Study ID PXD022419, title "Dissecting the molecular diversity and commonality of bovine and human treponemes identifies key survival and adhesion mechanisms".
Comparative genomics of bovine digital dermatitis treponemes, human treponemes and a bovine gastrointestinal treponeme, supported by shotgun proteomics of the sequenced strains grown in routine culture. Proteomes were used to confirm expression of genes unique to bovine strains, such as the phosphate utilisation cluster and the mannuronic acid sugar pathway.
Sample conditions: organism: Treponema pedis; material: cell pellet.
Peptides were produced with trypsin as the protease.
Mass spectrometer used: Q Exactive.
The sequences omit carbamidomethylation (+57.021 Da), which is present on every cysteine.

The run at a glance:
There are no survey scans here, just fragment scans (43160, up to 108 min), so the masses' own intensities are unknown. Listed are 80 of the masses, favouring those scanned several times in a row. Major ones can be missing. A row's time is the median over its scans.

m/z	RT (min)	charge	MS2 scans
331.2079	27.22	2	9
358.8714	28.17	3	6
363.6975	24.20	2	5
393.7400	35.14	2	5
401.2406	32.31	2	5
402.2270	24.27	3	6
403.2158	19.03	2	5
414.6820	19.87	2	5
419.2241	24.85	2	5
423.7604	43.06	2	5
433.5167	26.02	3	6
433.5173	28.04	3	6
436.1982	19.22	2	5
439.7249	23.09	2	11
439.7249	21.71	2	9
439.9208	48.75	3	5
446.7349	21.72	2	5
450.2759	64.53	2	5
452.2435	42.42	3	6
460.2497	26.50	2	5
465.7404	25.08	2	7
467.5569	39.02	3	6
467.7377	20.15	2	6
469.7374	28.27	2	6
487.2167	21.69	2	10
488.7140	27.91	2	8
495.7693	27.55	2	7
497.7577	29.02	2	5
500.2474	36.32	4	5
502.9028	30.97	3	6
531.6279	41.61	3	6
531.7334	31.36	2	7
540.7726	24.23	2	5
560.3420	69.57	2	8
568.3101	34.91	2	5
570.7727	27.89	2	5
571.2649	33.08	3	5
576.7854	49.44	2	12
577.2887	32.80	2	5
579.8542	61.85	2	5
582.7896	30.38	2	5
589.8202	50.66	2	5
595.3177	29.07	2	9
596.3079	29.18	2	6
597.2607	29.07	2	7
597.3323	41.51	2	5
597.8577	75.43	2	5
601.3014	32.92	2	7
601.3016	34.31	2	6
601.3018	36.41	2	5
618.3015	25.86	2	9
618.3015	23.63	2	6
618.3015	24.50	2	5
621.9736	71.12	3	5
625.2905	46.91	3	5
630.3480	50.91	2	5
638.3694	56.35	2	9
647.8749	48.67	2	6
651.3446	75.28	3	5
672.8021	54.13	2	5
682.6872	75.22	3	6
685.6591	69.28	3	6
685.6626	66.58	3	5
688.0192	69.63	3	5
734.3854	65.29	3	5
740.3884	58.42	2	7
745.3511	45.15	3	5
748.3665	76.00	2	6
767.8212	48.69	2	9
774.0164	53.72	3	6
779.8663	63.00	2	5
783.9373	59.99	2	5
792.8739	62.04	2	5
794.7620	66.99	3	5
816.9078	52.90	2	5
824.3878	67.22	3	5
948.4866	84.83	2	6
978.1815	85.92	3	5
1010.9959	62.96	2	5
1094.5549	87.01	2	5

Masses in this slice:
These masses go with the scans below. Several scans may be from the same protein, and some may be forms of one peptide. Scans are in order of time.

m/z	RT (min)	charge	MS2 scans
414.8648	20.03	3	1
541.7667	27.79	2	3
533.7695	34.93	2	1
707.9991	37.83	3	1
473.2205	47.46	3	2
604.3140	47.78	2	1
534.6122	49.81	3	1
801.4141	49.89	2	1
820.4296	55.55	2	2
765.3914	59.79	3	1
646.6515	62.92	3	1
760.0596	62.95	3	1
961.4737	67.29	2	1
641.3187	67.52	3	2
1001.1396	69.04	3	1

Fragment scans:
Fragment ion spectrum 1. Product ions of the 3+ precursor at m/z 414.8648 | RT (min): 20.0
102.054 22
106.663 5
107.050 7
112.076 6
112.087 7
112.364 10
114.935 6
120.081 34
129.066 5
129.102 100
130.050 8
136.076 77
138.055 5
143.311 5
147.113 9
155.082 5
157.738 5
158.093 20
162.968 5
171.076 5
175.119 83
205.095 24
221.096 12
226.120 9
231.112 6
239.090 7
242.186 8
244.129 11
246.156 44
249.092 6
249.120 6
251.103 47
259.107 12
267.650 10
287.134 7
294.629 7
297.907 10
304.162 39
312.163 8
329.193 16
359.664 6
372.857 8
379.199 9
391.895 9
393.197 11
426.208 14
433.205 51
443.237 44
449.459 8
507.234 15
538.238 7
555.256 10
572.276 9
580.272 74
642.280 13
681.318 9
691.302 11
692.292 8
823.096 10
Peak identities:
175.12  y_1 +R
246.16  y_2 +A
393.20  y_3 +M(ox)
507.23  y_4 +N
242.19  b_2 +IK
304.16  b_5 2+ +DYS
158.09  y_1-NH3
329.19  y_3-CH4SO
443.24  y_4-CH4SO
572.28  y_5-CH4SO
102.05  imm(E)
112.09  imm(R-NH3)
136.08  imm(Y)
Likeliest peptide: IKDYSENM(ox)AR (firm, 98%)
Protein: Protein translocase subunit SecD (secD, S5ZWP1, Treponema pedis)

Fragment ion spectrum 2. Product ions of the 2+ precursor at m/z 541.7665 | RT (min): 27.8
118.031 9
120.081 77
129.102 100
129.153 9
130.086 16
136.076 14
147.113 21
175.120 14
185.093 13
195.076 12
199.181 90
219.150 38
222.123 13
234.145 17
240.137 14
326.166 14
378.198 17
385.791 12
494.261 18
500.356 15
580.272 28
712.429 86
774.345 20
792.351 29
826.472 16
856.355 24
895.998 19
Peak identities:
147.11  y_1 +K
234.15  y_2 +S
378.20  y_4 +SG
580.27  y_6 +AM
856.36  y_8 +EM(ox)
129.10  y_1-H2O
130.09  y_1-NH3
792.35  y_8-CH4SO
774.35  b_7-H2O
199.18  a_2
Likeliest peptide: LIEM(ox)AMSGSK (good, 95%)
Protein: Protein translocase subunit SecD (secD, S5ZWP1, Treponema pedis)

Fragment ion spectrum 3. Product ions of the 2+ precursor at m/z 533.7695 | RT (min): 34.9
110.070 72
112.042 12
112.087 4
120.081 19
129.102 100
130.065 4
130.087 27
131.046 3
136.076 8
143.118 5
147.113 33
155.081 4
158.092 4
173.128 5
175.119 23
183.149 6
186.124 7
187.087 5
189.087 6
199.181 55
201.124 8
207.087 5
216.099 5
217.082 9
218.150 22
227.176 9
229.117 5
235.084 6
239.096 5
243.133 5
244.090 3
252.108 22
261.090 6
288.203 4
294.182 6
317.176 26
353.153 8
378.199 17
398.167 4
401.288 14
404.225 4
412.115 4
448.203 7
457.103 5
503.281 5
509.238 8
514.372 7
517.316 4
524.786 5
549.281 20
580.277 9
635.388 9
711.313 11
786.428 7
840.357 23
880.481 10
Relative to scan 2, the neutral mass is about 15.99 Da lighter. The peaks in common include scan 2's y_1, y_4 and y_6. Shifted by that mass: that scan's y_8 to 840.36.
Peak identities:
147.11  y_1 +K
378.20  y_4 +SGS
509.24  y_5 +M
580.28  y_6 +A
711.31  y_7 +M
840.36  y_8 +E
227.18  b_2 +LI
129.10  y_1-H2O
130.09  y_1-NH3
199.18  a_2
Likeliest peptide: LIEMAMSGSK (firm, 99%)
Protein: Protein translocase subunit SecD (secD, S5ZWP1, Treponema pedis)

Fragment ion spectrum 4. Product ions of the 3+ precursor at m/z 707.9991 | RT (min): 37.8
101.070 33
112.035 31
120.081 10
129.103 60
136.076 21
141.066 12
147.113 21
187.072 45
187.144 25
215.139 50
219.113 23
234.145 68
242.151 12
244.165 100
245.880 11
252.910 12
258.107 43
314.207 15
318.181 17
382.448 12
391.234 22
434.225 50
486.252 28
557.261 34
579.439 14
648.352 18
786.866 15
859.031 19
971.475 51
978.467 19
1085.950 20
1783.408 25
Peak identities:
147.11  y_1 +K
234.15  y_2 +S
434.23  y_4 +AE
648.35  y_6 +TL
978.47  y_9 +SNE
187.07  b_2 +AD
557.26  b_6
129.10  y_1-H2O
242.15  int(AAV)
258.11  int(DAA)
101.07  imm(Q)
Likeliest peptide: ADLDAAVSSQGESNETLAESK (good, 90%)
Protein: Protein translocase subunit SecD (secD, S5ZWP1, Treponema pedis)

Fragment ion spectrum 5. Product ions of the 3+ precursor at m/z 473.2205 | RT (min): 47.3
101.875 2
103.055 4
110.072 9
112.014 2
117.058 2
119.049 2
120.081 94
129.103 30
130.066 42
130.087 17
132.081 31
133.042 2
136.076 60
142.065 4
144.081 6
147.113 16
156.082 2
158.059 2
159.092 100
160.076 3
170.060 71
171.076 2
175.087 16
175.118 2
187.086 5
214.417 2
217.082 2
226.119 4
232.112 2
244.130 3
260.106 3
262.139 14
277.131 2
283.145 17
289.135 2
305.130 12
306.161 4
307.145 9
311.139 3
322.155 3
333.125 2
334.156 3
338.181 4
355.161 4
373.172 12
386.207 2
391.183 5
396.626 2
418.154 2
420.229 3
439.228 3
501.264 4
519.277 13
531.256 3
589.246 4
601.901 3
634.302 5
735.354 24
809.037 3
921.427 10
Peak identities:
147.11  y_1 +K
262.14  y_2 +D
391.18  y_3 +E
519.28  y_4 +K
634.30  y_5 +D
735.35  y_6 +T
921.43  y_7 +W
129.10  y_1-H2O
130.09  y_1-NH3
244.13  y_2-H2O
373.17  y_3-H2O
187.09  y_3-H2O 2+
501.26  y_4-H2O
322.16  a_2
217.08  int(TD)
283.15  int(YF-CO)
306.16  int(FW-CO)
311.14  int(YF)
334.16  int(FW)
531.26  int(WTDK)
120.08  imm(F)
136.08  imm(Y)
159.09  imm(W)
Likeliest peptide: WYFWTDKEDK (firm, 99%)
Protein: Protein translocase subunit SecD (secD, S5ZWP1, Treponema pedis)

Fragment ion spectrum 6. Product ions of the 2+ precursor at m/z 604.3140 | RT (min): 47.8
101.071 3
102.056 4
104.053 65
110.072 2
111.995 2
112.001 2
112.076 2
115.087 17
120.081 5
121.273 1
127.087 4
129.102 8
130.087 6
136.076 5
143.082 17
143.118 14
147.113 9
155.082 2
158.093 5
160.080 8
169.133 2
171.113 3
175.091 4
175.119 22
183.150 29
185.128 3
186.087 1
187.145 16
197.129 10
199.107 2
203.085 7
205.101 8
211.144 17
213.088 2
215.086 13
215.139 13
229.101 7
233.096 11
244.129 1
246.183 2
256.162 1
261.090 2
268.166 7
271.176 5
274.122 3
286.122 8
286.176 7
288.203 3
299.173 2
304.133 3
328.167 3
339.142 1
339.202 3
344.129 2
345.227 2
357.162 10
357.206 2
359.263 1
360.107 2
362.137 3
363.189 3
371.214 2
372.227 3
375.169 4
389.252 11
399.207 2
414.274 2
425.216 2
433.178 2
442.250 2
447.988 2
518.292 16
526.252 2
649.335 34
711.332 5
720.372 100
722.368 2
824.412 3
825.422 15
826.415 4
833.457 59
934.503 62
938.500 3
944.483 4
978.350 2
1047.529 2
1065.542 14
Peak identities:
175.12  y_1 +R
288.20  y_2 +L
389.25  y_3 +T
518.29  y_4 +E
649.34  y_5 +M
720.37  y_6 +A
833.46  y_7 +L
934.50  y_8 +T
1065.54  y_9 +M
143.08  b_2 +AA
274.12  b_3 +M
375.17  b_4 +T
158.09  y_1-NH3
271.18  y_2-NH3
372.23  y_3-NH3
1047.53  y_9-H2O
357.16  b_4-H2O
115.09  a_2
175.09  int(AM-CO)
185.13  int(LA)
187.15  int(TL-CO)
197.13  int(TL-H2O)
203.09  int(AM)
205.10  int(MT-CO)
215.09  int(MT-H2O)
215.14  int(TL)
233.10  int(MT)
261.09  int(ME)
286.12  int(AMT-H2O)
286.18  int(TLA)
304.13  int(AMT)
344.13  int(MET-H2O)
362.14  int(MET)
433.18  int(AMET)
102.06  imm(E)
104.05  imm(M)
Likeliest peptide: AAMTLAMETLR (firm, 99%)
Protein: Protein translocase subunit SecD (secD, S5ZWP1, Treponema pedis)
Apparently also in the isolation window: GIPLLGQYSEK [z=2] - y_1 147.11, b_2 171.11, b_3 268.17, y_3 363.19, y_4 526.25, y_6 711.33, y_7 824.41

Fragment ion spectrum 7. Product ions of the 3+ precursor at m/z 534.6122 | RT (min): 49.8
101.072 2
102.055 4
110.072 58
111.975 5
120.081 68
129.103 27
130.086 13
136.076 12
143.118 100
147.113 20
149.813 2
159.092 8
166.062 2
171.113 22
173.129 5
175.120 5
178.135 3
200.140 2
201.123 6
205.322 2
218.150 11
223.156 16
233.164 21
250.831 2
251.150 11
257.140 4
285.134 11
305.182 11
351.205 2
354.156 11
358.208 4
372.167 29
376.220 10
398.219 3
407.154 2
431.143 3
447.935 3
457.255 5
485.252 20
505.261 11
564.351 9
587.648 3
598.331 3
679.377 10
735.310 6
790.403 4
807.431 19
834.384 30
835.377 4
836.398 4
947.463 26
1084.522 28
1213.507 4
Peak identities:
147.11  y_1 +K
218.15  y_2 +A
305.18  y_3 +S
376.22  y_4 +A
505.26  y_5 +E
735.31  y_7 +DD
834.38  y_8 +V
947.46  y_9 +I
1084.52  y_10 +H
171.11  b_2 +GL
129.10  y_1-H2O
130.09  y_1-NH3
200.14  y_2-H2O
201.12  y_2-NH3
358.21  y_4-H2O
143.12  a_2
223.16  int(HI-CO)
251.15  int(HI)
257.14  int(FH-CO)
285.13  int(FH)
354.16  int(SFH-H2O)
372.17  int(SFH)
398.22  int(FHI)
431.14  int(DDEA)
485.25  int(LSFH)
102.06  imm(E)
110.07  imm(H)
120.08  imm(F)
Likeliest peptide: GLLSFHIVDDEASAK (firm, 99%)
Protein: Protein translocase subunit SecD (secD, S5ZWP1, Treponema pedis)

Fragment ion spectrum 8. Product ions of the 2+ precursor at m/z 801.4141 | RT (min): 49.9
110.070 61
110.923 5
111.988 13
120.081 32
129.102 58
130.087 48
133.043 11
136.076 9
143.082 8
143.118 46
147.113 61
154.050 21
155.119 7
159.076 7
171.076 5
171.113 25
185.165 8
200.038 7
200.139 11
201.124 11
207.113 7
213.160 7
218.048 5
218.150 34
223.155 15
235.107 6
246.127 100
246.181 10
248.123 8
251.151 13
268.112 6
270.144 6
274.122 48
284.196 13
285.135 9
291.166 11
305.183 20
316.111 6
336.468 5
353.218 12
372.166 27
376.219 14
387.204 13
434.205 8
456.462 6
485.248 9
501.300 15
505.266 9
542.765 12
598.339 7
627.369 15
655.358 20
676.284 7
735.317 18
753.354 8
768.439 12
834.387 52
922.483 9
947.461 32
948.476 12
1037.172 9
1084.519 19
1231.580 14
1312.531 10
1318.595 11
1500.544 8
Same neutral mass as scan 7, in a different charge state and at about the same time. Shared peaks include that scan's y_2, y_3, y_4, y_5, y_7, y_8, y_9 and y_10.
Peak identities:
147.11  y_1 +K
218.15  y_2 +A
305.18  y_3 +S
376.22  y_4 +A
505.27  y_5 +E
735.32  y_7 +DD
834.39  y_8 +V
947.46  y_9 +I
1084.52  y_10 +H
542.77  y_10 2+
1231.58  y_11 +F
171.11  b_2 +GL
284.20  b_3 +L
655.36  b_6 +SFH
768.44  b_7 +I
129.10  y_1-H2O
130.09  y_1-NH3
200.14  y_2-H2O
201.12  y_2-NH3
353.22  b_4-H2O
143.12  a_2
159.08  int(AS)
185.17  int(IV-CO)
207.11  int(SF-CO)
213.16  int(IV)
223.16  int(HI-CO)
235.11  int(SF)
251.15  int(HI)
285.14  int(FH)
372.17  int(SFH)
485.25  int(LSFH)
110.07  imm(H)
120.08  imm(F)
Likeliest peptide: GLLSFHIVDDEASAK (firm, 99%)
Protein: Protein translocase subunit SecD (secD, S5ZWP1, Treponema pedis)

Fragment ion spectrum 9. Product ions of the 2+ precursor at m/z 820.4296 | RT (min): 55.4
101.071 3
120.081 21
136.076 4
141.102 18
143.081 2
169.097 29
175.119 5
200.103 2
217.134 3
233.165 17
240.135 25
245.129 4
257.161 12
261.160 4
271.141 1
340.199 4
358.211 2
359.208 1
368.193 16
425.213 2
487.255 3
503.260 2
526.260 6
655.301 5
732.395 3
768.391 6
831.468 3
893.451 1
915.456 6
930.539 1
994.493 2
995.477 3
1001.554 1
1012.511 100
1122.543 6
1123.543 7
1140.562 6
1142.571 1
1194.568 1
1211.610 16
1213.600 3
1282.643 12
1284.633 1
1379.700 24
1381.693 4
Peak identities:
175.12  y_1 +R
425.21  y_3 +SY
526.26  y_4 +T
655.30  y_5 +E
768.39  y_6 +L
915.46  y_7 +F
1012.51  y_8 +P
1140.56  y_9 +Q
1211.61  y_10 +A
1282.64  y_11 +A
1379.70  y_12 +P
261.16  b_2 +FI
358.21  b_3 +P
994.49  y_8-H2O
995.48  y_8-NH3
1122.54  y_9-H2O
1123.54  y_9-NH3
1194.57  y_10-NH3
340.20  b_3-H2O
233.17  a_2
141.10  int(PA-CO)
143.08  int(AA)
169.10  int(PA)
200.10  int(AQ)
217.13  int(PF-CO)
240.14  int(PAA)
245.13  int(PF)
271.14  int(AAQ)
368.19  int(PAAQ)
487.26  int(PFLE)
101.07  imm(Q)
120.08  imm(F)
136.08  imm(Y)
Likeliest peptide: FIPAAQPFLETSYR (firm, 99%)
Protein: Protein translocase subunit SecD (secD, S5ZWP1, Treponema pedis)

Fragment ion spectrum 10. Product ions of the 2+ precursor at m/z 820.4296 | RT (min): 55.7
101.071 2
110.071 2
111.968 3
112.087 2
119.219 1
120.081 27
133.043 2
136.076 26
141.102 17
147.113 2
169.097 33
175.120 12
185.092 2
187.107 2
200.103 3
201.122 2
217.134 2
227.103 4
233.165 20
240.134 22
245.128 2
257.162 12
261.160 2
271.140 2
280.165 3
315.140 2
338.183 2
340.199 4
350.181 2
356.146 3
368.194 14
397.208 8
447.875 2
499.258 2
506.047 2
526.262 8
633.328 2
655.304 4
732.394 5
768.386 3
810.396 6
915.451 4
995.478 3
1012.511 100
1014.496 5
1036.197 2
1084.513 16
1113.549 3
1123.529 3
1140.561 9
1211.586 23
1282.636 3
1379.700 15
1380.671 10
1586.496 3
The same precursor as scan 9 and at about the same time. Recurring here: scan 9's y_5, y_6, y_7, y_8, y_9, y_10, y_11 and y_12.
Peak identities:
175.12  y_1 +R
338.18  y_2 +Y
526.26  y_4 +TS
655.30  y_5 +E
768.39  y_6 +L
915.45  y_7 +F
1012.51  y_8 +P
1140.56  y_9 +Q
1211.59  y_10 +A
1282.64  y_11 +A
1379.70  y_12 +P
261.16  b_2 +FI
995.48  y_8-NH3
1123.53  y_9-NH3
340.20  b_3-H2O
233.17  a_2
141.10  int(PA-CO)
169.10  int(PA)
200.10  int(AQ)
217.13  int(PF-CO)
240.13  int(PAA)
245.13  int(PF)
271.14  int(AAQ)
368.19  int(PAAQ)
101.07  imm(Q)
112.09  imm(R-NH3)
120.08  imm(F)
136.08  imm(Y)
Likeliest peptide: FIPAAQPFLETSYR (firm, 99%)
Protein: Protein translocase subunit SecD (secD, S5ZWP1, Treponema pedis)

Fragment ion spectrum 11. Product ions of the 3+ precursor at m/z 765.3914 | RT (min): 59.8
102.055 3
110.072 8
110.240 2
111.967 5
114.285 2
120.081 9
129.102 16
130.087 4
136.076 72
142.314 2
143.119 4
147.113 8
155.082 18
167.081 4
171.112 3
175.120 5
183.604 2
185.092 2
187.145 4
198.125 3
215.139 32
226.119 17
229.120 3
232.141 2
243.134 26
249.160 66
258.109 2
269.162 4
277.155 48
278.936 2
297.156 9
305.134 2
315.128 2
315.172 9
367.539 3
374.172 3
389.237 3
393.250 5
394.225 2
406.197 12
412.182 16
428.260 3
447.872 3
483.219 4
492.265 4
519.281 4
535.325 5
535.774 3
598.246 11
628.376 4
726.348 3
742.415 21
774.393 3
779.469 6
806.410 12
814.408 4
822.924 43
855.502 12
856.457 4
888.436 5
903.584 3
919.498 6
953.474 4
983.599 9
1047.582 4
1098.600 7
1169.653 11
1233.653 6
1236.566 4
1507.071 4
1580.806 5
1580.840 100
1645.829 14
Peak identities:
175.12  y_1 +R
232.14  y_2 +G
492.27  y_4 +IM(ox)
806.41  y_7 +NSI
919.50  y_8 +I
1047.58  y_9 +K
1233.65  y_11 +AD
774.39  y_15 2+
822.92  y_16 2+ +P
888.44  y_17 2+ +M
277.16  b_2 +IY
519.28  b_4 +IE
428.26  y_4-CH4SO
628.38  y_6-CH4SO
742.42  y_7-CH4SO
855.50  y_8-CH4SO
983.60  y_9-CH4SO
1580.84  y_16-CH4SO
814.41  y_16-NH3 2+
249.16  a_2
226.12  int(PGA)
258.11  int(AAD)
297.16  int(PGAA)
315.13  int(GAAD)
374.17  int(IEM)
406.20  int(YIE)
412.18  int(PGAAD)
483.22  int(PGAADA)
102.06  imm(E)
136.08  imm(Y)
Likeliest peptide: IYIEMPGAADADKINSIIM(ox)GR (firm, 99%)
Protein: Protein translocase subunit SecD (secD, S5ZWP1, Treponema pedis)

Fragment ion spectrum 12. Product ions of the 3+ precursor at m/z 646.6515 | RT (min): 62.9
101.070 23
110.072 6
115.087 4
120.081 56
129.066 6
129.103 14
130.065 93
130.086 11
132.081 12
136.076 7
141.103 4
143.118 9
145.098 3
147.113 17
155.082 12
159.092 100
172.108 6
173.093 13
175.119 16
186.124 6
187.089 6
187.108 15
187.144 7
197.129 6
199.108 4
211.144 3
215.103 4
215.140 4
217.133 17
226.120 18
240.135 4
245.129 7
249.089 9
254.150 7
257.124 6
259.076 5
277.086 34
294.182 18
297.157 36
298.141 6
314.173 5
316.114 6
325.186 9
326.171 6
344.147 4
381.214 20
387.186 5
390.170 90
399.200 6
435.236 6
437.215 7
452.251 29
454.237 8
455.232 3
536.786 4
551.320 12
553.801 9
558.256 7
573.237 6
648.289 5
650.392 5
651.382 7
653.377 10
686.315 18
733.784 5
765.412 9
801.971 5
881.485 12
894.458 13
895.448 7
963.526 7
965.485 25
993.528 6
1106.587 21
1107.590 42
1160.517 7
Peak identities:
147.11  y_1 +K
294.18  y_2 +F
381.21  y_3 +S
452.25  y_4 +A
551.32  y_5 +V
650.39  y_6 +V
765.41  y_7 +D
894.46  y_8 +E
965.49  y_9 +A
277.09  b_2 +M(ox)E
390.17  b_3 +I
558.26  b_5 +PA
686.32  b_6 +Q
129.10  y_1-H2O
130.09  y_1-NH3
259.08  b_2-H2O
326.17  b_3-CH4SO
249.09  a_2
145.10  int(TA-CO)
155.08  int(TA-H2O)
173.09  int(TA)
187.11  int(DV-CO)
211.14  int(IP)
215.10  int(DV)
297.16  int(PAQ)
314.17  int(DVV)
316.11  int(AED)
344.15  int(EDV)
101.07  imm(Q)
120.08  imm(F)
159.09  imm(W)
Likeliest peptide: M(ox)EIPAQWTAEDVVASFK (firm, 99%)
Protein: Protein translocase subunit SecD (secD, S5ZWP1, Treponema pedis)

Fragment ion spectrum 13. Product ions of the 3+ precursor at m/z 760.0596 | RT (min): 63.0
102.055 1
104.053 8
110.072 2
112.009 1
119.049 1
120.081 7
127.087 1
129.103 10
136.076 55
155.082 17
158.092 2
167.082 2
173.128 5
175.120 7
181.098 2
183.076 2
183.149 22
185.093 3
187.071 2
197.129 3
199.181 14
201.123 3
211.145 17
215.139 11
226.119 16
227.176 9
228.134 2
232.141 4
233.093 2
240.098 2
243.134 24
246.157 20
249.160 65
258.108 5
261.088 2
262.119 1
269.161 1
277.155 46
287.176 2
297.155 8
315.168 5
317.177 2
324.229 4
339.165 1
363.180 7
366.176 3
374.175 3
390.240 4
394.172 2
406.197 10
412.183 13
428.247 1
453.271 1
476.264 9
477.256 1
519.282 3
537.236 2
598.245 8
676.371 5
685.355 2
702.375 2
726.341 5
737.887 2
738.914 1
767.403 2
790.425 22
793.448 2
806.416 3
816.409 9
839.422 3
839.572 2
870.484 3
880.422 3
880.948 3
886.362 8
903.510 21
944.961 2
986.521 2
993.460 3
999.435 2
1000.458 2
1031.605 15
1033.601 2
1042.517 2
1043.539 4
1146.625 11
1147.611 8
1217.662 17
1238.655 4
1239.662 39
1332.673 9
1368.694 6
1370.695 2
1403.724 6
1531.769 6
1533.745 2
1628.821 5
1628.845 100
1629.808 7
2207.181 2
Relative to scan 11, this peptide measures about 16.00 Da lighter. Shared peaks include that scan's b_2, b_4, y_1 and y_2. Moved by the same mass: scan 11's y_4 to 476.26, y_7 to 790.43, y_8 to 903.51, y_9 to 1031.61, y_11 to 1217.66.
Peak identities:
175.12  y_1 +R
232.14  y_2 +G
363.18  y_3 +M
476.26  y_4 +I
676.37  y_6 +SI
790.43  y_7 +N
903.51  y_8 +I
1031.61  y_9 +K
1146.63  y_10 +D
1217.66  y_11 +A
1332.67  y_12 +D
1403.72  y_13 +A
702.38  y_13 2+
737.89  y_14 2+ +A
1531.77  y_15 +G
1628.85  y_16 +P
944.96  y_18 2+ +EM
277.16  b_2 +IY
390.24  b_3 +I
519.28  b_4 +E
158.09  y_1-NH3
806.42  y_16-NH3 2+
1043.54  b_20-H2O 2+
249.16  a_2
127.09  int(PG-CO)
155.08  int(PG)
173.13  int(SI-CO)
187.07  int(AD)
199.18  int(II-CO)
201.12  int(SI)
215.14  int(IE-CO)
226.12  int(PGA)
227.18  int(II)
228.13  int(IN)
243.13  int(IE)
258.11  int(AAD)
261.09  int(EM)
297.16  int(PGAA)
315.17  int(ADK)
374.18  int(IEM)
406.20  int(YIE)
412.18  int(PGAAD)
428.25  int(ADKI)
537.24  int(YIEM)
102.06  imm(E)
104.05  imm(M)
136.08  imm(Y)
Likeliest peptide: IYIEMPGAADADKINSIIMGR (firm, 99%)
Protein: Protein translocase subunit SecD (secD, S5ZWP1, Treponema pedis)

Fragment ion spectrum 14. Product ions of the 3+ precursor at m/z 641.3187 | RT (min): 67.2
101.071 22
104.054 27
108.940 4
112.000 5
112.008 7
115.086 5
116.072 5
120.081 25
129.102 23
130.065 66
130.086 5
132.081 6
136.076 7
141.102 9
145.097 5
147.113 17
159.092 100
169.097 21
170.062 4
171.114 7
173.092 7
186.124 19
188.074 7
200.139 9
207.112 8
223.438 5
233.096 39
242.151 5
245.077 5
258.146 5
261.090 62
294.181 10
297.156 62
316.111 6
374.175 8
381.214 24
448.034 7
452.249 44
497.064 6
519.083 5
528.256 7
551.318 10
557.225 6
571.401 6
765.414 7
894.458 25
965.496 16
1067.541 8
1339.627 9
Compared with scan 12, this peptide measures about 16.00 Da lighter. The peaks in common include that scan's y_1, y_2, y_3, y_4, y_5, y_7, y_8 and y_9. Shifted by that mass: that scan's b_2 to 261.09, b_3 to 374.18.
Peak identities:
147.11  y_1 +K
294.18  y_2 +F
381.21  y_3 +S
452.25  y_4 +A
551.32  y_5 +V
765.41  y_7 +DV
894.46  y_8 +E
965.50  y_9 +A
261.09  b_2 +ME
374.18  b_3 +I
129.10  y_1-H2O
130.09  y_1-NH3
233.10  a_2
141.10  int(PA-CO)
145.10  int(TA-CO)
169.10  int(PA)
171.11  int(VA)
173.09  int(TA)
245.08  int(ED)
258.15  int(VAS)
297.16  int(PAQ)
316.11  int(AED)
101.07  imm(Q)
104.05  imm(M)
120.08  imm(F)
159.09  imm(W)
Likeliest peptide: MEIPAQWTAEDVVASFK (firm, 99%)
Protein: Protein translocase subunit SecD (secD, S5ZWP1, Treponema pedis)

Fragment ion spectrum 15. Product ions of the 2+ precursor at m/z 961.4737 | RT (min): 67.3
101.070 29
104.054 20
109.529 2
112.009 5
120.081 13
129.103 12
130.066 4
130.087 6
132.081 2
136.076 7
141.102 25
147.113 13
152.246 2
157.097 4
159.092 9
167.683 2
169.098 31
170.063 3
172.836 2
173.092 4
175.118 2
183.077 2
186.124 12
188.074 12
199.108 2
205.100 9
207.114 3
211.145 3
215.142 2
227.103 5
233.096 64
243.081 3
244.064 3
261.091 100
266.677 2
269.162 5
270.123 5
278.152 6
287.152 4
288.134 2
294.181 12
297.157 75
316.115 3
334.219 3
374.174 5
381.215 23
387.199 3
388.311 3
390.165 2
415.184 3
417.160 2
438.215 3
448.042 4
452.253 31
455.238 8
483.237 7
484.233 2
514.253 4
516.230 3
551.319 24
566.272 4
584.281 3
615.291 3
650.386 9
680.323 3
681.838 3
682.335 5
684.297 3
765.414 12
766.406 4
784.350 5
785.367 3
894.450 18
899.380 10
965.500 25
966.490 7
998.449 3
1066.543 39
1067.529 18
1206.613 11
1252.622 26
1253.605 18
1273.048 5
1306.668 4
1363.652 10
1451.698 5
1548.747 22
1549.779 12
Same neutral mass as scan 14, in a different charge state and at about the same time. Shared peaks include scan 14's y_1, y_2, y_3, y_4, y_5, y_7, y_8 and y_9.
Peak identities:
147.11  y_1 +K
294.18  y_2 +F
381.22  y_3 +S
452.25  y_4 +A
551.32  y_5 +V
650.39  y_6 +V
765.41  y_7 +D
894.45  y_8 +E
965.50  y_9 +A
1066.54  y_10 +T
1252.62  y_11 +W
261.09  b_2 +ME
374.17  b_3 +I
129.10  y_1-H2O
130.09  y_1-NH3
1363.65  y_12-NH3
681.84  y_12-H2O 2+
682.34  y_12-NH3 2+
243.08  b_2-H2O
233.10  a_2
141.10  int(PA-CO)
169.10  int(PA)
173.09  int(TA)
211.15  int(IP)
270.12  int(WT-H2O)
288.13  int(WT)
297.16  int(PAQ)
316.12  int(AED)
415.18  int(AEDV)
417.16  int(TAED)
483.24  int(PAQW)
584.28  int(PAQWT)
101.07  imm(Q)
104.05  imm(M)
120.08  imm(F)
159.09  imm(W)
Likeliest peptide: MEIPAQWTAEDVVASFK (firm, 99%)
Protein: Protein translocase subunit SecD (secD, S5ZWP1, Treponema pedis)

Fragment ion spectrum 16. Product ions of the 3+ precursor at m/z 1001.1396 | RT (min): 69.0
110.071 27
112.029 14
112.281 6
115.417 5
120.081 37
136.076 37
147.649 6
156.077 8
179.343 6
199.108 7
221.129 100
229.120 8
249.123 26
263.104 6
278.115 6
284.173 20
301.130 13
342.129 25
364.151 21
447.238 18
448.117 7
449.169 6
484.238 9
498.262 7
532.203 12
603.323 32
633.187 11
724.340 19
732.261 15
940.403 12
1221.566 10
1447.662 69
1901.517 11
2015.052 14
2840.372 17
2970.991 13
Peak identities:
284.17  y_2 +HK
447.24  y_3 +Y
603.32  y_5 +GV
1221.57  y_10
1447.66  y_12 +PE
724.34  y_12 2+
249.12  b_2 +TF
364.15  b_3 +D
940.40  b_8
532.20  b_5-H2O
221.13  a_2
229.12  int(LD)
263.10  int(FD)
278.12  int(YN)
301.13  int(YH)
342.13  int(PED)
449.17  int(FDAD)
110.07  imm(H)
120.08  imm(F)
136.08  imm(Y)
Likeliest peptide: TFDADYNLLDSSVIPEDCMVLGVYHK (good, 90%)
Protein: Protein translocase subunit SecD (secD, S5ZWP1, Treponema pedis)

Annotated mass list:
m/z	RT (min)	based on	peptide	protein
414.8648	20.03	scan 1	IKDYSENM(ox)AR	secD
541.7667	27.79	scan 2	LIEM(ox)AMSGSK	secD
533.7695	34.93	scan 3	LIEMAMSGSK	secD
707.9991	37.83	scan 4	ADLDAAVSSQGESNETLAESK	secD
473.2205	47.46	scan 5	WYFWTDKEDK	secD
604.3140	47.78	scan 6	AAMTLAMETLR	secD
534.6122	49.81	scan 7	GLLSFHIVDDEASAK	secD
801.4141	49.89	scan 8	GLLSFHIVDDEASAK	secD
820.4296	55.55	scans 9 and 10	FIPAAQPFLETSYR	secD
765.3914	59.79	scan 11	IYIEMPGAADADKINSIIM(ox)GR	secD
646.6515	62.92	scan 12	M(ox)EIPAQWTAEDVVASFK	secD
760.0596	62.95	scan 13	IYIEMPGAADADKINSIIMGR	secD
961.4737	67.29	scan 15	MEIPAQWTAEDVVASFK	secD
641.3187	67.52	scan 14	MEIPAQWTAEDVVASFK	secD
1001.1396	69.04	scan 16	TFDADYNLLDSSVIPEDCMVLGVYHK	secD

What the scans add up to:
- Scans 1, 2, 3, 4, 5, 6, 7, 8, 9, 10, 11, 12, 13, 14, 15 and 16: 10 peptides of Protein translocase subunit SecD (secD, S5ZWP1, Treponema pedis). These scans cover residues 27-36, 46-55, 61-70, 93-109, 116-129, 159-179, 181-191, 212-247 and 259-284 of its 590 residues.